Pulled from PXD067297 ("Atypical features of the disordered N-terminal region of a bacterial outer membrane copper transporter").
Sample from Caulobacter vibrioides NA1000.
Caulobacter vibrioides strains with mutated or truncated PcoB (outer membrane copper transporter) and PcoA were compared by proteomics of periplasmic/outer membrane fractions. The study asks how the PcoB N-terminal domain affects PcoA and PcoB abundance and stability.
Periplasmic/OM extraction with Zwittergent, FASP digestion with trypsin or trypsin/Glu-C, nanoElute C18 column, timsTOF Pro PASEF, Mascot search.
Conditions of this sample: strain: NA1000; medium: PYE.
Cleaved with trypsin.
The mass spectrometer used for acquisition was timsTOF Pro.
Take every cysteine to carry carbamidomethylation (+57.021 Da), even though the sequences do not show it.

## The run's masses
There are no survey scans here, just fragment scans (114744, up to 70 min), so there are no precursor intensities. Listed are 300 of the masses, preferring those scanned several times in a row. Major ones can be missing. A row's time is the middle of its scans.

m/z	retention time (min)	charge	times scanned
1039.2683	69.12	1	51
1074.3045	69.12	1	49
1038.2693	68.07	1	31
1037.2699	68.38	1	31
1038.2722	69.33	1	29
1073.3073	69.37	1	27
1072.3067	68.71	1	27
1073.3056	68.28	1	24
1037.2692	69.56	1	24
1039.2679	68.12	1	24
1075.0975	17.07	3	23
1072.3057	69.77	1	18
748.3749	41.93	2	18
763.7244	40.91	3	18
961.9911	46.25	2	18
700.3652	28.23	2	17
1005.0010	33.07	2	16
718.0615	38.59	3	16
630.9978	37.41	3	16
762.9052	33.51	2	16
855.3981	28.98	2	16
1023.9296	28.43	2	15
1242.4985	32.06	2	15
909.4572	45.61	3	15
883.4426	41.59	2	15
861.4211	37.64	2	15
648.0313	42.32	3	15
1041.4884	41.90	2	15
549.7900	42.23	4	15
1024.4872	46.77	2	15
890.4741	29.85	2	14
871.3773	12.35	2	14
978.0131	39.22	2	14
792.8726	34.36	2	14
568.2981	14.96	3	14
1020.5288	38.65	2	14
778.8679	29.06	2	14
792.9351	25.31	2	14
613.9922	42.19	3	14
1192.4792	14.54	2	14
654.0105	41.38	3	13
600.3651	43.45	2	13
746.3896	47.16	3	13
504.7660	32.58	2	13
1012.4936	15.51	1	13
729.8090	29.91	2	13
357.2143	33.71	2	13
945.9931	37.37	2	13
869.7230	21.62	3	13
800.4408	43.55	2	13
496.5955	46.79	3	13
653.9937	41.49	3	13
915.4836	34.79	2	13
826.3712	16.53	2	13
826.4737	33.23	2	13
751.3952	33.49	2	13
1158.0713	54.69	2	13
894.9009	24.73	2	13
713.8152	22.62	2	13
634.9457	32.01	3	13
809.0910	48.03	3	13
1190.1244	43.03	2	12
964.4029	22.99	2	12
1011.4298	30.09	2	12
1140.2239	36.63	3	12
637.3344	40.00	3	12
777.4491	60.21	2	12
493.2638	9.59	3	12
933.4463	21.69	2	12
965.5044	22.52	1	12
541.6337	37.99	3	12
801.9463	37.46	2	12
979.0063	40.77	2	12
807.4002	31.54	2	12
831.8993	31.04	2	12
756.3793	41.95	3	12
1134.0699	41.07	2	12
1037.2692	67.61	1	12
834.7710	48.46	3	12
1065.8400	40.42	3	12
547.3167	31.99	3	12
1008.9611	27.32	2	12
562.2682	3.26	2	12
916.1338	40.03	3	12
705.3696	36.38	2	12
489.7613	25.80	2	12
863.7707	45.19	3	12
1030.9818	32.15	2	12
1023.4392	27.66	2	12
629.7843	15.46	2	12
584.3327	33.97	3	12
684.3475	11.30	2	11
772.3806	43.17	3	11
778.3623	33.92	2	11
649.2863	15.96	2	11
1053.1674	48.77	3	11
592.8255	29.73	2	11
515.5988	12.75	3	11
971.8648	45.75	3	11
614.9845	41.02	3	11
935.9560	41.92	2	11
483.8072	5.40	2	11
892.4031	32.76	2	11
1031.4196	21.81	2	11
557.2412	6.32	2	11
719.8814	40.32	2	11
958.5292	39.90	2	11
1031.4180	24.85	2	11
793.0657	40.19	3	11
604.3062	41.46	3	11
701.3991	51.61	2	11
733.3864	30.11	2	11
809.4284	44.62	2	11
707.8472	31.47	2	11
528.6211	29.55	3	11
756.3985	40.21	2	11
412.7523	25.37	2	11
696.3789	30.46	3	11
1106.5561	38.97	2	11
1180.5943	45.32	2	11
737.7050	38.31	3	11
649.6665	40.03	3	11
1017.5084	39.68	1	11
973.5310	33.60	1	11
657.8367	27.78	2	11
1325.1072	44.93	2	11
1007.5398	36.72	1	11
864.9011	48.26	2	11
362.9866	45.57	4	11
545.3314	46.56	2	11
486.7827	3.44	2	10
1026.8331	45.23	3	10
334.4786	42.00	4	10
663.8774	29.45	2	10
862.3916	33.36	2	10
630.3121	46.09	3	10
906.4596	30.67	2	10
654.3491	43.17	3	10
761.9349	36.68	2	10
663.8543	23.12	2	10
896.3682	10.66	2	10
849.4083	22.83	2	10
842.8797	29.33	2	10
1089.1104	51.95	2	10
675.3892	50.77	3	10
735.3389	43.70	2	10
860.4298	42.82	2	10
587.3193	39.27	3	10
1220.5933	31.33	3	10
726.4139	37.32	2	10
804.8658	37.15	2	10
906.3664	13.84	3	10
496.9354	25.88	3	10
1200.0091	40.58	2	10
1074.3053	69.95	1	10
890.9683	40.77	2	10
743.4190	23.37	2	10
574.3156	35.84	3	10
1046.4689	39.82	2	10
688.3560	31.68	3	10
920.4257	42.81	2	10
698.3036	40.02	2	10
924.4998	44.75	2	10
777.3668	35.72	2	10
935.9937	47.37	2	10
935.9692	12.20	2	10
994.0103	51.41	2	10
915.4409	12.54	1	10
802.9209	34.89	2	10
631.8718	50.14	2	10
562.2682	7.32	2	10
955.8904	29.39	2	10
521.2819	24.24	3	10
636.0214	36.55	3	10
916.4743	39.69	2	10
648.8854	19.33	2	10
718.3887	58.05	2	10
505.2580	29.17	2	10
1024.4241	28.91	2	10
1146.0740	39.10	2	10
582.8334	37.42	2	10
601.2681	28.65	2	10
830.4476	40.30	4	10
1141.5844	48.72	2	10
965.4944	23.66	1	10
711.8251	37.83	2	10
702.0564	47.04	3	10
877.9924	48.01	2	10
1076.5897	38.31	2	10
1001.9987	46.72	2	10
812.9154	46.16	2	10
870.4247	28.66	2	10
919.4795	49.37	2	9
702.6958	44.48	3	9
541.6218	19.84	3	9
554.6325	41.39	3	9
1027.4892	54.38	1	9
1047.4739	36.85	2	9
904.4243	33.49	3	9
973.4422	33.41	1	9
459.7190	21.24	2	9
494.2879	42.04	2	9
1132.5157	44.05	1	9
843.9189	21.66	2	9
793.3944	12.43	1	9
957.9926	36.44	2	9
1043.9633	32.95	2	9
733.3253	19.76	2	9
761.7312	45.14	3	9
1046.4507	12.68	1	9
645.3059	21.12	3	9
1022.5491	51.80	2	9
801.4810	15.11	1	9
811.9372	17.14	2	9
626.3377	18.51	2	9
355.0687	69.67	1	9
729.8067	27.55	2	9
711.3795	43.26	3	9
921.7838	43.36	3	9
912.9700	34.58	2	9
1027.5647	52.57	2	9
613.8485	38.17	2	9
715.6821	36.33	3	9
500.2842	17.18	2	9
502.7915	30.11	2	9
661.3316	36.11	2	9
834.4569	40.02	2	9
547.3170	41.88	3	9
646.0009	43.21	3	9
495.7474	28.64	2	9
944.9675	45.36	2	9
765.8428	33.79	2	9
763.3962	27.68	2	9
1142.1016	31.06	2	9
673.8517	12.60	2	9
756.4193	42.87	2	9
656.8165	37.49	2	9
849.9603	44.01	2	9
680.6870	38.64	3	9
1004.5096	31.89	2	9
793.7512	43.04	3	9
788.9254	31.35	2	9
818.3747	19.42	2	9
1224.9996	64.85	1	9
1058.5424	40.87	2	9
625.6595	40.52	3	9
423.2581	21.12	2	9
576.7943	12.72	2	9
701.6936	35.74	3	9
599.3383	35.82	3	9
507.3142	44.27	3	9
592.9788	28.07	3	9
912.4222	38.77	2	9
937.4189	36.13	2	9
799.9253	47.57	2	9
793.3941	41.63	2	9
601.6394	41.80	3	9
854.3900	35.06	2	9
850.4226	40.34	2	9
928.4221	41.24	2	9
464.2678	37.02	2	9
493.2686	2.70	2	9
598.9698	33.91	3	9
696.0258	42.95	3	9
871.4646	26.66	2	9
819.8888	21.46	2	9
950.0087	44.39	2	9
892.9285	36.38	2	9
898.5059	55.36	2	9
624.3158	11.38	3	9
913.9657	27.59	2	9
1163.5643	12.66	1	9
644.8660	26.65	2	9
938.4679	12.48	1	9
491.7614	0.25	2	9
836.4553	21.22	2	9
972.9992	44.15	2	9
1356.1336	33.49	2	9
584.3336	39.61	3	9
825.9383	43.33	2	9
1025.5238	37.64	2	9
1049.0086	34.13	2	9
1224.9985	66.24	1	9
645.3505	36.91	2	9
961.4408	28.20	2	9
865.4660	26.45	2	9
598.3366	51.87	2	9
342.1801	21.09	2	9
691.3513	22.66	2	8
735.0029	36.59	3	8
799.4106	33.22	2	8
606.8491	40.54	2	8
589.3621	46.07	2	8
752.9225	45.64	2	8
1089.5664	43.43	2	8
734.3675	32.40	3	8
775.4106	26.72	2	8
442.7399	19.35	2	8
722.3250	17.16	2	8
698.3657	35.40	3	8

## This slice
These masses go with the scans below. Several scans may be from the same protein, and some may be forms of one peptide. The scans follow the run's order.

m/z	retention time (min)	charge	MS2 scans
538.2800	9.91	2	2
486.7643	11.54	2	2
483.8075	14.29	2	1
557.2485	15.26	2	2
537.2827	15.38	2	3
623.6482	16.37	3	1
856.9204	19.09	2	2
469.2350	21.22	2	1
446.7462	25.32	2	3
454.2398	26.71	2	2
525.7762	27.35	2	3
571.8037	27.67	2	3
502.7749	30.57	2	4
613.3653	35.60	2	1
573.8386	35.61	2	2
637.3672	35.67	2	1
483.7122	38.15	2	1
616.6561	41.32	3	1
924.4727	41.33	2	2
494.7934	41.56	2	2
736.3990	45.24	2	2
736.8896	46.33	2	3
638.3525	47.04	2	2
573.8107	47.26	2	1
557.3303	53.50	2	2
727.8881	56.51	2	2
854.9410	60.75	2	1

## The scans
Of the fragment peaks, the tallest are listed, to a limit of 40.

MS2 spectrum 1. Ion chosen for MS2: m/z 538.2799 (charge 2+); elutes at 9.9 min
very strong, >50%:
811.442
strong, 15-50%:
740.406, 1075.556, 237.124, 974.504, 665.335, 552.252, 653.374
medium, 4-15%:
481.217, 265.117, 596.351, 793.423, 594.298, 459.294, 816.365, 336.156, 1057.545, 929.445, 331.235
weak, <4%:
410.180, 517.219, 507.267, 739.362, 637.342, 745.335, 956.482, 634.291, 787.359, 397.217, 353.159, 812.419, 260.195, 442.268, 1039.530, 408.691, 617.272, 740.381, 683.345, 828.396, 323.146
Peak labels: y2 (260.195); y3 (331.235); y4 (459.294); y5 (596.351); y6 (653.374); y7 (740.406); y8 (811.442); y9 (974.504); b2 (265.117); b3 (336.156); b6 (617.272); b7 (745.335); b8 (816.365); b8²⁺ (408.691); b9 (929.445); y4-NH3 (442.268); y8-H2O (793.423); y8-H2O²⁺ (397.217); y9-H2O (956.482); a2 (237.124); prec (1075.556); int GHQ (323.146); int ASGH (353.159); int SGHQ (410.180)
Likeliest peptide: TYASGHQALK
Confidence: 99%

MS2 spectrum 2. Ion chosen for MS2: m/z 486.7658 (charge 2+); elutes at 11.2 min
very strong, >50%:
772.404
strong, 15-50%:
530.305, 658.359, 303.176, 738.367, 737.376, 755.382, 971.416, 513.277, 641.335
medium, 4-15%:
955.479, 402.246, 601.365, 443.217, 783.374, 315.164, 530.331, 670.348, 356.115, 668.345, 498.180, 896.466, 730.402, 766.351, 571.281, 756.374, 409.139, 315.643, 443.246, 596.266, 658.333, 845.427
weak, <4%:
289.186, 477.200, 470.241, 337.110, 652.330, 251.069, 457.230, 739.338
Peak labels: y2 (303.176); y3 (402.246); y4 (530.305); y5 (658.359); y6 (772.404); y7²⁺ (443.246); b3 (315.164); b4 (443.217); b5 (571.281); b6 (670.348); y4-NH3 (513.277); y5-NH3 (641.335); y6-NH3 (755.382); b6-H2O (652.330)
Likeliest peptide: SLNQQVQR
Confidence: 99%

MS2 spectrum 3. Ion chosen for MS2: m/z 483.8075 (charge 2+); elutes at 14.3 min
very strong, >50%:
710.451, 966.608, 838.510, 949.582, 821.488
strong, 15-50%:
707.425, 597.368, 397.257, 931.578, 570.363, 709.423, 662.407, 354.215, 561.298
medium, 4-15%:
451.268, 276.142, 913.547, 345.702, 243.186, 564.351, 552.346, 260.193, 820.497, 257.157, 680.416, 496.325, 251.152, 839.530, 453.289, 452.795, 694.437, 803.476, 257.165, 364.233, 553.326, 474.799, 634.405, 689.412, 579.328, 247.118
Peak labels: y2 (260.193); y3 (397.257); y4 (496.325); y5 (597.368); y6 (710.451); y7 (838.510); b2 (257.157); b5 (570.363); b6 (707.425); b6²⁺ (354.215); b7 (820.497); y7-NH3 (821.488); b4-H2O (453.289); b5-H2O (552.346); b5-NH3 (553.326); b6-H2O (689.412); b6-NH3²⁺ (345.702); b7-NH3 (803.476); prec-H2O²⁺ (474.799); prec (966.608)
Likeliest peptide: KQLTVHLK
Confidence: 99%

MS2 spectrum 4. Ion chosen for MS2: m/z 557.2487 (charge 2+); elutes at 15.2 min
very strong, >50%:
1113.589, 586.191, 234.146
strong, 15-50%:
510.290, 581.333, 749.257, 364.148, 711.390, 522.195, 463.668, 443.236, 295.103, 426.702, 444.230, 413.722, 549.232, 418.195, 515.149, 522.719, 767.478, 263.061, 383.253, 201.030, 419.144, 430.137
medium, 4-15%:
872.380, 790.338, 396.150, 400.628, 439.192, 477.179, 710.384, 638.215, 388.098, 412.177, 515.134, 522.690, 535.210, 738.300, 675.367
Peak labels: y2 (234.146); y4 (510.290); y5 (581.333); y6 (710.384); y7-H2O²⁺ (426.702); b5-H2O (515.149); b6-H2O (586.191); b7-H2O (749.257); int EAY (364.148)
Likeliest peptide: EGGCEAYISK
Confidence: 85%
Not ruled out: anything else, probability 15%

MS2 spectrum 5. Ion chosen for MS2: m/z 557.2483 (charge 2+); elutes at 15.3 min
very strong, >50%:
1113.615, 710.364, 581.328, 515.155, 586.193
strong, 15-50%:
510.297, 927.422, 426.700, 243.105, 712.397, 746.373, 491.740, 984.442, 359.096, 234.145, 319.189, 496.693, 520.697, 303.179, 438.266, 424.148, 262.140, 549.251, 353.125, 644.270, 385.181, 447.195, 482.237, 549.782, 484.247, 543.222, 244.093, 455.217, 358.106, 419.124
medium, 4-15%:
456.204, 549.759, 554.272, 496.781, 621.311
Same precursor as scan 4 and at about the same time. Shared peaks include that scan's y2, y4 and y5.
Peak labels: y2 (234.145); y4 (510.297); y5 (581.328); y6 (710.364); y8 (927.422); y9 (984.442); b3 (244.093); y7-H2O²⁺ (426.700); b5-H2O (515.155); b6-H2O (586.193)
Likeliest peptide: EGGCEAYISK
Confidence: 99%

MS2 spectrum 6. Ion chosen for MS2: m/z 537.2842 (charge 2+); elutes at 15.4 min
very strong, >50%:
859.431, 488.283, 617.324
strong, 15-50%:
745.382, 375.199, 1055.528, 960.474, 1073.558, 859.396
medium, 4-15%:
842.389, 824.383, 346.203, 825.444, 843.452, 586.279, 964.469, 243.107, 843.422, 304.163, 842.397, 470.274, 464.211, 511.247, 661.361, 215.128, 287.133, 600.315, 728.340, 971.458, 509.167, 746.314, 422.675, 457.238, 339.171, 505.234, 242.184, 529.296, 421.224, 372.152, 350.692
Peak labels: y2 (304.163); y3 (375.199); y4 (488.283); y5 (617.324); y6 (745.382); y7 (859.431); y8 (960.474); b4 (457.238); b5 (586.279); y2-NH3 (287.133); y4-H2O (470.274); y7-NH3 (842.397); prec (1073.558); int NQ (243.107); int NQE (372.152)
Likeliest peptide: LTNQELAER
Confidence: 99%

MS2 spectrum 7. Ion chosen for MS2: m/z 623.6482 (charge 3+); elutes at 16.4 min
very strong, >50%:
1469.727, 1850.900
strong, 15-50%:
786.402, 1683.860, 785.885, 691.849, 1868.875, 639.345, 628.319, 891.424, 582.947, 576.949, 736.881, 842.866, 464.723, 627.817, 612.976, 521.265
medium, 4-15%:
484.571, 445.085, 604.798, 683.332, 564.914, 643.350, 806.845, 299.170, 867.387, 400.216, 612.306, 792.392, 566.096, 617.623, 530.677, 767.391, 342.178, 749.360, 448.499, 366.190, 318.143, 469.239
Peak labels: y6 (639.345); y9²⁺ (464.723); y10²⁺ (521.265); y12²⁺ (627.817); y13²⁺ (691.849); y14 (1469.727); y15²⁺ (785.885); y16 (1683.860); b3 (299.170); b4 (400.216); y13-NH3²⁺ (683.332); b5-H2O (469.239); int QNV (342.178)
Likeliest peptide: ANLTSQNVISSDGHGGRR
Confidence: 90%

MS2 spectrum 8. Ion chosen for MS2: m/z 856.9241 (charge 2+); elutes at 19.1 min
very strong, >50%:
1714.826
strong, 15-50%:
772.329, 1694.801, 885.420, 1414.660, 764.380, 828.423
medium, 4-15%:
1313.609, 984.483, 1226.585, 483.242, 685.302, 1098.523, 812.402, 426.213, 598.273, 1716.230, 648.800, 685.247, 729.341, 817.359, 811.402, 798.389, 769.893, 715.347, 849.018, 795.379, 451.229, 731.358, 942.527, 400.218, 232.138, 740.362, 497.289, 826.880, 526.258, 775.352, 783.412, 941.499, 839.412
Peak labels: y2 (232.138); y4 (426.213); y5 (483.242); y6 (598.273); y7 (685.302); y8 (772.329); y9 (885.420); y10 (984.483); y11 (1098.523); y12 (1226.585); y13 (1313.609); y14 (1414.660); y15²⁺ (764.380); b4 (400.218); b7 (729.341); b8 (828.423); b9 (941.499); y13-NH3²⁺ (648.800); y16-H2O²⁺ (812.402); b8-NH3 (811.402)
Likeliest peptide: ANLTSQNVISSDGHGGR
Confidence: 90%

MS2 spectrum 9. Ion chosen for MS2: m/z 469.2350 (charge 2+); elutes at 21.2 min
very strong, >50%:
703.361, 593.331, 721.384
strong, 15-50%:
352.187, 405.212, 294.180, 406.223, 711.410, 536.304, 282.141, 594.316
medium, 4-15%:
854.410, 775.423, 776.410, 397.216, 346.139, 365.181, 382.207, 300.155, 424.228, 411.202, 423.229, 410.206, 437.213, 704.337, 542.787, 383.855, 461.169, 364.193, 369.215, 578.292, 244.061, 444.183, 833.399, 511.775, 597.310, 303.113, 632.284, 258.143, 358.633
Peak labels: y2 (294.180); y3 (423.229); y4 (536.304); y5 (593.331); y6 (721.384); y3-H2O (405.212); y6-H2O²⁺ (352.187); y7-NH3 (833.399); int GIE (300.155)
Likeliest peptide: SEQGIEFK
Confidence: 99%

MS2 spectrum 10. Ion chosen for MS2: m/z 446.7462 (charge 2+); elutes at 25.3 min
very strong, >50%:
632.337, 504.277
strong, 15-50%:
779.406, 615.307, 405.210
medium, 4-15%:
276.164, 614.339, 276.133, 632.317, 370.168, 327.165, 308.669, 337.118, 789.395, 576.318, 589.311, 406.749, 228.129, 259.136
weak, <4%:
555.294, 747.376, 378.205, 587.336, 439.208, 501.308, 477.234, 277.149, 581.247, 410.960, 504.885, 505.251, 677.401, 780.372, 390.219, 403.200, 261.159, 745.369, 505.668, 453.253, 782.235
Peak labels: y2 (276.164); y3 (405.210); y4 (504.277); y5 (632.337); y6 (779.406); b2 (261.159); y2-NH3 (259.136); y5-NH3 (615.307); int FQ (276.133)
Likeliest peptide: LFQVETR
Confidence: 99%

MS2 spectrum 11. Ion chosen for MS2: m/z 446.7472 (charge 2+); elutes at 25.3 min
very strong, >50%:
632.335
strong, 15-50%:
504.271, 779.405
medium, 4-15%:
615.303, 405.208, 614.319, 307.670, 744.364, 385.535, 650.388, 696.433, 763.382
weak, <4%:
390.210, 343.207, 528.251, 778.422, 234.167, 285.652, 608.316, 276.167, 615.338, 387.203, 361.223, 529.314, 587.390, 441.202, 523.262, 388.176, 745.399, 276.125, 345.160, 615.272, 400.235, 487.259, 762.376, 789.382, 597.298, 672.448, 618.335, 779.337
The same precursor as scan 10 and at about the same time. Shared peaks include scan 10's y2, y3, y4, y5 and y6.
Peak labels: y2 (276.167); y3 (405.208); y4 (504.271); y5 (632.335); y6 (779.405); y6²⁺ (390.210); y3-H2O (387.203); y5-H2O (614.319); y5-NH3 (615.303); y5-H2O²⁺ (307.670); y6-NH3 (762.376); a3 (361.223)
Likeliest peptide: LFQVETR
Confidence: 99%

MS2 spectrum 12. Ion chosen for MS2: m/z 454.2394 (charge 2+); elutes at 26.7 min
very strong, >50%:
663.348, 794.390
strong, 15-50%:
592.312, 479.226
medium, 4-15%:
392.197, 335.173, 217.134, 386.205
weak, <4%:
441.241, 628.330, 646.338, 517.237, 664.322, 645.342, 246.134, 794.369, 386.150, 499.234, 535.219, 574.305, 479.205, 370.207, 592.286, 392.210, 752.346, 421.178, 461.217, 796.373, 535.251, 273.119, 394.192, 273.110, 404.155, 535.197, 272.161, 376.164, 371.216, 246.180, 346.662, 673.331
Peak labels: y3 (335.173); y4 (392.197); y5 (479.226); y6 (592.312); y7 (663.348); y8 (794.390); y5-H2O (461.217); y6-H2O (574.305); y7-H2O (645.342); a2 (217.134); int ALS (272.161)
Likeliest peptide: IMALSGGMK
Confidence: 99%

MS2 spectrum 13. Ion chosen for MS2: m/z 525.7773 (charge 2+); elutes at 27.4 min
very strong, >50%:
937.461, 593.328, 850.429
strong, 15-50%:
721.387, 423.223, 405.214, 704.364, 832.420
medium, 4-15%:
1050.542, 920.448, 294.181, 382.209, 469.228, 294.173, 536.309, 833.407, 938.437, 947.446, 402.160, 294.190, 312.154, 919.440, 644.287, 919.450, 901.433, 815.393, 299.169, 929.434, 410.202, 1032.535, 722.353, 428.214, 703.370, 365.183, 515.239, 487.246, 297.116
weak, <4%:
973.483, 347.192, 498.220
Relative to scan 9, the neutral mass is about 113.08 Da heavier. The peaks in common include scan 9's y2, y3, y4, y5 and y6.
Peak labels: y2 (294.181); y3 (423.223); y4 (536.309); y5 (593.328); y6 (721.387); y7 (850.429); y8 (937.461); y3-H2O (405.214); y6-H2O (703.370); y6-NH3 (704.364); y7-H2O (832.420); y7-NH3 (833.407); y8-H2O (919.450); b3-H2O (312.154); b5-NH3 (498.220); prec (1050.542); int QGI (299.169); int SEQG (402.160); int EQGI (428.214)
Likeliest peptide: LSEQGIEFK
Confidence: 99%

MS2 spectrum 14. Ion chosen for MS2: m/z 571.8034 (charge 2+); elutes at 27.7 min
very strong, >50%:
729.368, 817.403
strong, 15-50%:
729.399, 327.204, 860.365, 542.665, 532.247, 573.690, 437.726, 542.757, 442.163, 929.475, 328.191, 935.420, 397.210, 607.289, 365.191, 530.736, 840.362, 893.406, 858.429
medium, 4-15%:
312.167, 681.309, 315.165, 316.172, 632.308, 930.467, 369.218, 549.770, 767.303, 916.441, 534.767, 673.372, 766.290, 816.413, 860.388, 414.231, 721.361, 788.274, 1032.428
Peak labels: y5 (632.308); y6 (729.368); y6²⁺ (365.191); y7 (816.413); y8 (929.475); b3 (327.204); b4 (414.231); b4-NH3 (397.210); int NLS (315.165)
Likeliest peptide: VNLSPSPCLR
Confidence: 90%

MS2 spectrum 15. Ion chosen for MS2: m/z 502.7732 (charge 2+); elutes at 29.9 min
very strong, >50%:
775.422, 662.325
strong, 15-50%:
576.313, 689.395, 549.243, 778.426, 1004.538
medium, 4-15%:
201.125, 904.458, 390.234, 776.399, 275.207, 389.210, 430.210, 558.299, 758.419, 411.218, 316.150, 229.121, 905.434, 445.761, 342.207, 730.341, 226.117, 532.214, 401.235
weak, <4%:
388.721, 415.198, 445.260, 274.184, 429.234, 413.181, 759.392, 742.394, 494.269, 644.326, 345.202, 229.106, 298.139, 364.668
Peak labels: y2 (275.207); y3 (390.234); y4 (576.313); y5 (689.395); y5²⁺ (345.202); y6²⁺ (388.721); y7²⁺ (445.260); b2 (229.121); b3 (316.150); b4 (429.234); b6 (730.341); y4-H2O (558.299); y6-H2O (758.419); b3-H2O (298.139); b4-H2O (411.218); a2 (201.125); prec (1004.538); int LWD (415.198); int WDK (430.210)
Likeliest peptide: DLSLWDKK
Confidence: 99%

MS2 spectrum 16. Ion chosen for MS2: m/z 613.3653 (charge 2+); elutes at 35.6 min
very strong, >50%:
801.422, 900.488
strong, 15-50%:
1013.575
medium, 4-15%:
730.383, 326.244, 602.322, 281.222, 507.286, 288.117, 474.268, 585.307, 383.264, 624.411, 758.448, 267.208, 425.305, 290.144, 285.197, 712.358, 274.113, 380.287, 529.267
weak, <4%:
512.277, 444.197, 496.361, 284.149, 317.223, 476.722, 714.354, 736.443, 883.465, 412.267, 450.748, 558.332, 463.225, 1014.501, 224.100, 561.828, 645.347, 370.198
Peak labels: y2 (290.144); y4 (474.268); y5 (602.322); y6 (730.383); y7 (801.422); y8 (900.488); y8²⁺ (450.748); y9 (1013.575); y9²⁺ (507.286); b3 (326.244); b4 (425.305); b6 (624.411); y5-NH3 (585.307); y8-NH3 (883.465); int VLVA (383.264)
Likeliest peptide: LVLVAQQALDR
Confidence: 99%

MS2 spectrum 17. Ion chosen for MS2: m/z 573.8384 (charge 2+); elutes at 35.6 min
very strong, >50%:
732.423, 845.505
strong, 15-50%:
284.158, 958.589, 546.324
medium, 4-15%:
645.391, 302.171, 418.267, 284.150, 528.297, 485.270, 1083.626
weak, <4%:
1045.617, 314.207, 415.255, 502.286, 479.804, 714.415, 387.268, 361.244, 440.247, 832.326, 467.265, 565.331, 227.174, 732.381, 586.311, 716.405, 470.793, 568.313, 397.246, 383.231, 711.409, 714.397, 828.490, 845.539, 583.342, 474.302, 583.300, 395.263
Peak labels: y3 (361.244); y4 (418.267); y5 (546.324); y6 (645.391); y7 (732.423); y8 (845.505); y9 (958.589); y9²⁺ (479.804); y10 (1045.617); b3 (302.171); b4 (415.255); b5 (502.286); y7-H2O (714.415); y9-H2O²⁺ (470.793); b3-H2O (284.158); b4-H2O (397.246); b6-H2O (583.342); b7-H2O (711.409); prec-NH3²⁺ (565.331); int II (227.174); int SII (314.207)
Likeliest peptide: TSIISVQGLTK
Confidence: 99%

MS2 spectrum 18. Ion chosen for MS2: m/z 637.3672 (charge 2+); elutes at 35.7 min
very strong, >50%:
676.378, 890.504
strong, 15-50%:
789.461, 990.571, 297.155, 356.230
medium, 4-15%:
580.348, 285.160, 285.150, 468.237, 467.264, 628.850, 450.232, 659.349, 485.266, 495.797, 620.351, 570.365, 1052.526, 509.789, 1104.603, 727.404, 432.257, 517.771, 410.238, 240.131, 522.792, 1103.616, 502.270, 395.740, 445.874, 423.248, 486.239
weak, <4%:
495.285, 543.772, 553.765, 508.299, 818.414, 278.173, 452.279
Peak labels: y3 (432.257); y5 (676.378); y6 (789.461); y7 (890.504); y8²⁺ (495.285); y9 (1103.616); b3 (285.160); b5 (485.266); y5-NH3 (659.349); b5-H2O (467.264); b5-NH3 (468.237); b6-H2O (580.348); prec-NH3²⁺ (628.850)
Likeliest peptide: GLNVTIPFKER
Confidence: 99%

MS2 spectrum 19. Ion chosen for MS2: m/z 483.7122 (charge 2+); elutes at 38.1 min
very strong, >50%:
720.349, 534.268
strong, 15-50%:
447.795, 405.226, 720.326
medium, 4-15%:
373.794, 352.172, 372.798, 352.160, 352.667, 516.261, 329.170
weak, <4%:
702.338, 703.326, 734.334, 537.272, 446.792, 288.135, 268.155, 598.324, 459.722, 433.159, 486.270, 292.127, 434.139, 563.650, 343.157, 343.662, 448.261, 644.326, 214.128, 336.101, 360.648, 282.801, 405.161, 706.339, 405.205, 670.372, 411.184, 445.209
Peak labels: y3 (405.226); y4 (534.268); y5 (720.349); b3 (433.159); y4-H2O (516.261); y5-H2O (702.338); y5-NH3 (703.326); y5-NH3²⁺ (352.160); a3 (405.161)
Likeliest peptide: DMWEMVR
Confidence: 95%

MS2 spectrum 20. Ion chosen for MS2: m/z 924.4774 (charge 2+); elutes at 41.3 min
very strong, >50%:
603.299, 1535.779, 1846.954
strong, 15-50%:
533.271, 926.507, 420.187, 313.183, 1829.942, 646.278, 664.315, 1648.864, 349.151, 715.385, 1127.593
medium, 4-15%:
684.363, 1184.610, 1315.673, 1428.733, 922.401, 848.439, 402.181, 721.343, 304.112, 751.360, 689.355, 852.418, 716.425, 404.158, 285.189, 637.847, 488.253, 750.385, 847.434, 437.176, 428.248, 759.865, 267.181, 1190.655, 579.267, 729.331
Peak labels: y4 (428.248); y7 (684.363); y8 (847.434); y14 (1535.779); y15 (1648.864); b3 (313.183); y14-NH3²⁺ (759.865); a3 (285.189); int PTFETI (689.355)
Likeliest peptide: QAIPTFETIYGQAPSPK
Confidence: 90%
Probably co-isolated: ANYAIMGGGSPLLPETEK (2+, m/z 924.46): b3 (349.151); b4 (420.187); b5 (533.271); y5 (603.299); b6 (664.315); y11 (1127.593); y12 (1184.610); y14 (1428.733)

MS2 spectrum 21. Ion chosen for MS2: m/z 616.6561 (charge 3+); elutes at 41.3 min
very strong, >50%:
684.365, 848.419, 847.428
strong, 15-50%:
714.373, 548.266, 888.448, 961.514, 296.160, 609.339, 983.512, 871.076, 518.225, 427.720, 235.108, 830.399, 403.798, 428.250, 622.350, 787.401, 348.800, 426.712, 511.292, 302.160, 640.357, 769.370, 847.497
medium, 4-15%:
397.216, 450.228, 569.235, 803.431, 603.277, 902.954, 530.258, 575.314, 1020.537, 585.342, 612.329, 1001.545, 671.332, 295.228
Same neutral mass as scan 20, at another charge and at about the same time. The peaks in common include that scan's y4, y7 and y8.
Peak labels: y4 (428.250); y7 (684.365); y8 (847.428); b5 (511.292); b7 (787.401); b8 (888.448); b9 (1001.545); y6-H2O (609.339); y8-NH3 (830.399); b3-NH3 (296.160); b6-H2O (640.357); b9-H2O (983.512)
Likeliest peptide: QAIPTFETIYGQAPSPK
Confidence: 90%

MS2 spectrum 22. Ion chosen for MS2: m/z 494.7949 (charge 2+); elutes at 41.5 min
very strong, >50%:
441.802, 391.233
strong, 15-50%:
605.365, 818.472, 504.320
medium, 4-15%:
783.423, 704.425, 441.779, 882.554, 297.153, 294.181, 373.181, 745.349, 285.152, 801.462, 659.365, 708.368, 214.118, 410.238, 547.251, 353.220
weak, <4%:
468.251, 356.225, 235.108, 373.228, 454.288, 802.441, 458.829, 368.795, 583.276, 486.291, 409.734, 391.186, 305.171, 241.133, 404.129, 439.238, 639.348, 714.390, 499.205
Compared with scan 18, the neutral mass is about 285.14 Da lighter. The peaks in common include scan 18's b3. Moved by the same mass: that scan's y5 to 391.233 (y3 here), y6 to 504.320 (y4 here), y7 to 605.365 (y5 here), y9 to 818.472 (y7 here).
Peak labels: y2 (294.181); y3 (391.233); y4 (504.320); y5 (605.365); y6 (704.425); y7 (818.472); y7²⁺ (409.734); b3 (285.152); y7-NH3 (801.462); b5-NH3 (468.251); prec-NH3²⁺ (486.291); int NV (214.118)
Likeliest peptide: GLNVTIPFK
Confidence: 99%

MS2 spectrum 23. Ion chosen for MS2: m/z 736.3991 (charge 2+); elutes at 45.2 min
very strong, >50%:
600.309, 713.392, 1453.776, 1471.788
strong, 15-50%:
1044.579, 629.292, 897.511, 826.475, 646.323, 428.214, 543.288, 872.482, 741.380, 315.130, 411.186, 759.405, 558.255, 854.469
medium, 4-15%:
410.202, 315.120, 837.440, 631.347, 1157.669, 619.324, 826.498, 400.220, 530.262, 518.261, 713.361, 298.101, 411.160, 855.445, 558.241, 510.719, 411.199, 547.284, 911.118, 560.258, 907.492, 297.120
Peak labels: y6 (543.288); y7 (600.309); y8 (713.392); y9 (826.475); y10 (897.511); y11 (1044.579); y12 (1157.669); b3 (315.130); b4 (428.214); b6 (646.323); b7 (759.405); b8 (872.482); b3-H2O (297.120); b3-NH3 (298.101); b4-H2O (410.202); b4-NH3 (411.186); b5-NH3 (558.255); b6-NH3 (629.292); b8-H2O (854.469); a4 (400.220); prec (1471.788)
Likeliest peptide: QGEIFALLGPNGAGK
Confidence: 99%

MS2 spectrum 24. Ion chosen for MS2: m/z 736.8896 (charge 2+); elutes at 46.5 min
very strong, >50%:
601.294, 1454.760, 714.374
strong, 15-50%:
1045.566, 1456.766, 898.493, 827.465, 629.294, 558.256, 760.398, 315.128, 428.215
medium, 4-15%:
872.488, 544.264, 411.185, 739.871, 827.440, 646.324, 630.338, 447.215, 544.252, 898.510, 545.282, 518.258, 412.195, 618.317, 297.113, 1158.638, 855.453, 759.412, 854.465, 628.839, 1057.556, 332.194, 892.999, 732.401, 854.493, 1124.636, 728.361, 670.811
Relative to scan 23, this peptide measures about 0.98 Da heavier. The peaks in common include scan 23's b3, b4, b6, b7 and b8. Shifted by that mass: that scan's y6 to 544.264, y7 to 601.294, y8 to 714.374, y9 to 827.465, y10 to 898.493.
Peak labels: y4 (332.194); y5 (447.215); y6 (544.264); y7 (601.294); y8 (714.374); y9 (827.465); y10 (898.493); y11 (1045.566); y12 (1158.638); b3 (315.128); b4 (428.215); b6 (646.324); b7 (759.412); b8 (872.488); b4-NH3 (411.185); b5-NH3 (558.256); b6-NH3 (629.294); b8-H2O (854.465); b8-NH3 (855.453)
Likeliest peptide: QGEIFALLGPN(+0.98)GAGK
Confidence: 98%

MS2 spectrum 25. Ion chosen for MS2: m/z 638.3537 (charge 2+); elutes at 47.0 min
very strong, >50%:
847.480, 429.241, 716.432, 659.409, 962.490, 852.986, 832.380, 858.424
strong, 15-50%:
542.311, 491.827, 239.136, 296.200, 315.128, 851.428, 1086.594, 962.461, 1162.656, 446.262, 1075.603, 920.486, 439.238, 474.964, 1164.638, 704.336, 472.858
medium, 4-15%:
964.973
Peak labels: y7 (847.480); y8 (962.490); b4 (429.241); b3-H2O (296.200)
Likeliest peptide: LTVDGLEM(+15.99)LLR
Confidence: 35%
Not ruled out: anything else, probability 65%

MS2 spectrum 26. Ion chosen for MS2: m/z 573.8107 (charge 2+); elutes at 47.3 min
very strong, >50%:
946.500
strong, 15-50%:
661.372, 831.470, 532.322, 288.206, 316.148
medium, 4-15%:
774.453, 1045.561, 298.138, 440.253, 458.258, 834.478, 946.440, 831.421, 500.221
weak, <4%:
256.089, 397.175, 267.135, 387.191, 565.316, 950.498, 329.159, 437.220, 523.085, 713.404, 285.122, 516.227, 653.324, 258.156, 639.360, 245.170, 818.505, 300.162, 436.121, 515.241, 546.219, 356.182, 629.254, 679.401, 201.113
Peak labels: y2 (288.206); y4 (532.322); y5 (661.372); y6 (774.453); y7 (831.470); y8 (946.500); y9 (1045.561); b3 (316.148); b3-H2O (298.138)
Likeliest peptide: TVDGLEMLLR
Confidence: 99%

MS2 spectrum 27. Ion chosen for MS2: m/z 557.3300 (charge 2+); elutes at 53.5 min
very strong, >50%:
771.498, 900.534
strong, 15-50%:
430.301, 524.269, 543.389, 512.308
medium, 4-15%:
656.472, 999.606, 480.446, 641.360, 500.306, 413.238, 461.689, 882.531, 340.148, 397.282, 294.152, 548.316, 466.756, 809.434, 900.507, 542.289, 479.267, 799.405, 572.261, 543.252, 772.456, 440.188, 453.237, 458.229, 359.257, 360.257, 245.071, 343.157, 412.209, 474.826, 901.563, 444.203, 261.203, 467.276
Peak labels: y4 (430.301); y5 (543.389); y6 (656.472); y7 (771.498); y8 (900.534); y9 (999.606); y9²⁺ (500.306); b4 (343.157); y8-H2O (882.531); prec-H2O²⁺ (548.316); int LLAV (397.282); int DLLA (413.238)
Likeliest peptide: GGVEDLLAVLK
Confidence: 99%

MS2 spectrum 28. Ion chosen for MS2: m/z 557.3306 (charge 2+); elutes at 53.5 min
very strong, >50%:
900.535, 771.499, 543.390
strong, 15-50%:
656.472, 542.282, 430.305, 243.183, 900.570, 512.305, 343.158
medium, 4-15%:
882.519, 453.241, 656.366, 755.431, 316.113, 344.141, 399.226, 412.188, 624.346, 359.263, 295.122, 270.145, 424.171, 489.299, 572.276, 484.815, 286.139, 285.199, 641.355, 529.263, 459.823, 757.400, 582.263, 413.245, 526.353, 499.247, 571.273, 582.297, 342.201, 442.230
The same precursor as scan 27 and at about the same time. The peaks in common include that scan's b4, y4, y5, y6, y7 and y8.
Peak labels: y3 (359.263); y4 (430.305); y5 (543.390); y6 (656.472); y7 (771.499); y8 (900.535); b4 (343.158); b6 (571.273); y5-NH3 (526.353); y8-H2O (882.519); int GVE (286.139); int DLL (342.201)
Likeliest peptide: GGVEDLLAVLK
Confidence: 99%

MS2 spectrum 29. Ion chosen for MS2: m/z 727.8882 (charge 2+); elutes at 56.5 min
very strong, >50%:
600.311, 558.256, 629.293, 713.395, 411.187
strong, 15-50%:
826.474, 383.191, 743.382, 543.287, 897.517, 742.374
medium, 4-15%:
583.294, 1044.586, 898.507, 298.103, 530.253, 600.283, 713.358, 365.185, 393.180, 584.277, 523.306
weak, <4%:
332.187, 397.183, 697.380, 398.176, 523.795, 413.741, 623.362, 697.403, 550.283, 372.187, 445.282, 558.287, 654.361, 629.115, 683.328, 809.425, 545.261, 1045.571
Compared with scan 23, the neutral mass is about 17.02 Da lighter. The peaks in common include scan 23's y6, y7, y8, y9, y10 and y11. Moved by the same mass: scan 23's b3 to 298.103, b4 to 411.187, b6 to 629.293, b7 to 742.374.
Peak labels: y4 (332.187); y6 (543.287); y7 (600.311); y8 (713.395); y9 (826.474); y9²⁺ (413.741); y10 (897.517); y11 (1044.586); b3 (298.103); b4 (411.187); b5 (558.256); b6 (629.293); b7 (742.374); b4-H2O (393.180); a4 (383.191); int PNGAG (397.183); int IFAL (445.282)
Likeliest peptide: (-17.03)-QGEIFALLGPNGAGK
Confidence: 99%

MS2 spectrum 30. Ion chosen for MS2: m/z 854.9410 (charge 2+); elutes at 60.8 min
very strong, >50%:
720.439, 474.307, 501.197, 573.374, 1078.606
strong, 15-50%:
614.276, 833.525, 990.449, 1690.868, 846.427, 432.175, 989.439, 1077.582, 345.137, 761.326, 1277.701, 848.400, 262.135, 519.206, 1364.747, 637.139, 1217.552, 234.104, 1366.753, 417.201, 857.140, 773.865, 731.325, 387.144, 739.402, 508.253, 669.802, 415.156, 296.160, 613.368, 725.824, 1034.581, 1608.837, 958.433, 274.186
Peak labels: y2 (274.186); y4 (474.307); y5 (573.374); y6 (720.439); y7 (833.525); y9 (1077.582); y11 (1277.701); y12 (1364.747); b3 (345.137); b4 (432.175); b5 (519.206); b7 (761.326); b9 (989.439); b5-H2O (501.197); b6-H2O (614.276); b11-H2O (1217.552); prec-NH3²⁺ (846.427); b9 iso1 (990.449)
Likeliest peptide: TDQSSLEDIFVSLVR
Confidence: 99%

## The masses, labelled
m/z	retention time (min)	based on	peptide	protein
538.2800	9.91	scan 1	TYASGHQALK	ABC transporter ATP-binding protein (A0A0H3CCD9)
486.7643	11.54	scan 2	SLNQQVQR	ORF6N domain protein (A0A0H3CDC7)
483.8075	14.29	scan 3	KQLTVHLK	ABC transporter ATP-binding protein (A0A0H3CCD9)
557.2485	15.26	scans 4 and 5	EGGCEAYISK	divK
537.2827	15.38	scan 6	LTNQELAER	AsnC-family transcriptional regulator (A0A0H3CEG3)
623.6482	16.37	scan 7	ANLTSQNVISSDGHGGRR	ORF6N domain protein (A0A0H3CDC7)
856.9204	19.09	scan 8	ANLTSQNVISSDGHGGR	ORF6N domain protein (A0A0H3CDC7)
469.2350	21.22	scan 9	SEQGIEFK	ABC transporter ATP-binding protein (A0A0H3CCD9)
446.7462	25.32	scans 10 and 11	LFQVETR	ORF6N domain protein (A0A0H3CDC7)
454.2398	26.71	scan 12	IMALSGGMK	ABC transporter ATP-binding protein (A0A0H3CCD9)
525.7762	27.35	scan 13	LSEQGIEFK	ABC transporter ATP-binding protein (A0A0H3CCD9)
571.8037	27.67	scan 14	VNLSPSPCLR	AsnC-family transcriptional regulator (A0A0H3CEG3)
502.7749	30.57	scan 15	DLSLWDKK	ABC transporter ATP-binding protein (A0A0H3CCD9)
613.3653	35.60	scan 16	LVLVAQQALDR	ORF6N domain protein (A0A0H3CDC7)
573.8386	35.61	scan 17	TSIISVQGLTK	ABC transporter ATP-binding protein (A0A0H3CCD9)
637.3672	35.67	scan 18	GLNVTIPFKER	aroE
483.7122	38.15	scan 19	DMWEMVR	ABC transporter ATP-binding protein (A0A0H3CCD9)
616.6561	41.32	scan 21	QAIPTFETIYGQAPSPK	aroE
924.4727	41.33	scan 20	QAIPTFETIYGQAPSPK	aroE
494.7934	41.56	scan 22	GLNVTIPFK	aroE
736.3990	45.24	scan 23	QGEIFALLGPNGAGK	ABC transporter ATP-binding protein (A0A0H3CCD9)
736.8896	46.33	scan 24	QGEIFALLGPN(+0.98)GAGK	ABC transporter ATP-binding protein (A0A0H3CCD9)
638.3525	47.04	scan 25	LTVDGLEM(+15.99)LLR (only a guess)	a variant or close relative of aroE, if the peptide is right
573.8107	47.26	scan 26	TVDGLEMLLR	aroE
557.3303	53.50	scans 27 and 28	GGVEDLLAVLK	ORF6N domain protein (A0A0H3CDC7)
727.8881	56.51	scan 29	(-17.03)-QGEIFALLGPNGAGK	ABC transporter ATP-binding protein (A0A0H3CCD9)
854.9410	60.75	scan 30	TDQSSLEDIFVSLVR	ABC transporter ATP-binding protein (A0A0H3CCD9)

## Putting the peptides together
- Scans 1, 3, 9, 12, 13, 15, 17, 19, 23, 24, 29 and 30: 10 peptides of ABC transporter ATP-binding protein (CCNA_03483, A0A0H3CCD9). These scans cover residues 8-28, 36-50, 127-134, 138-146, 178-184, 234-241, 285-293 and 297-311 of its 314 residues.
- Scans 2, 7, 8, 10, 11, 16, 27 and 28: 6 peptides of ORF6N domain protein (CCNA_03466, A0A0H3CDC7). These scans cover residues 33-47, 65-82 and 241-262 of its 267 residues.
- Scans 6 and 14: 2 peptides of AsnC-family transcriptional regulator (CCNA_03270, A0A0H3CEG3). These scans cover residues 18-36 of its 152 residues.
- Scans 18, 20, 21, 22 and 26: 4 peptides of Shikimate dehydrogenase (NADP(+)) (aroE, B8GWW0). These scans cover residues 65-75 and 245-271 of its 285 residues. Scan 25 may belong here too.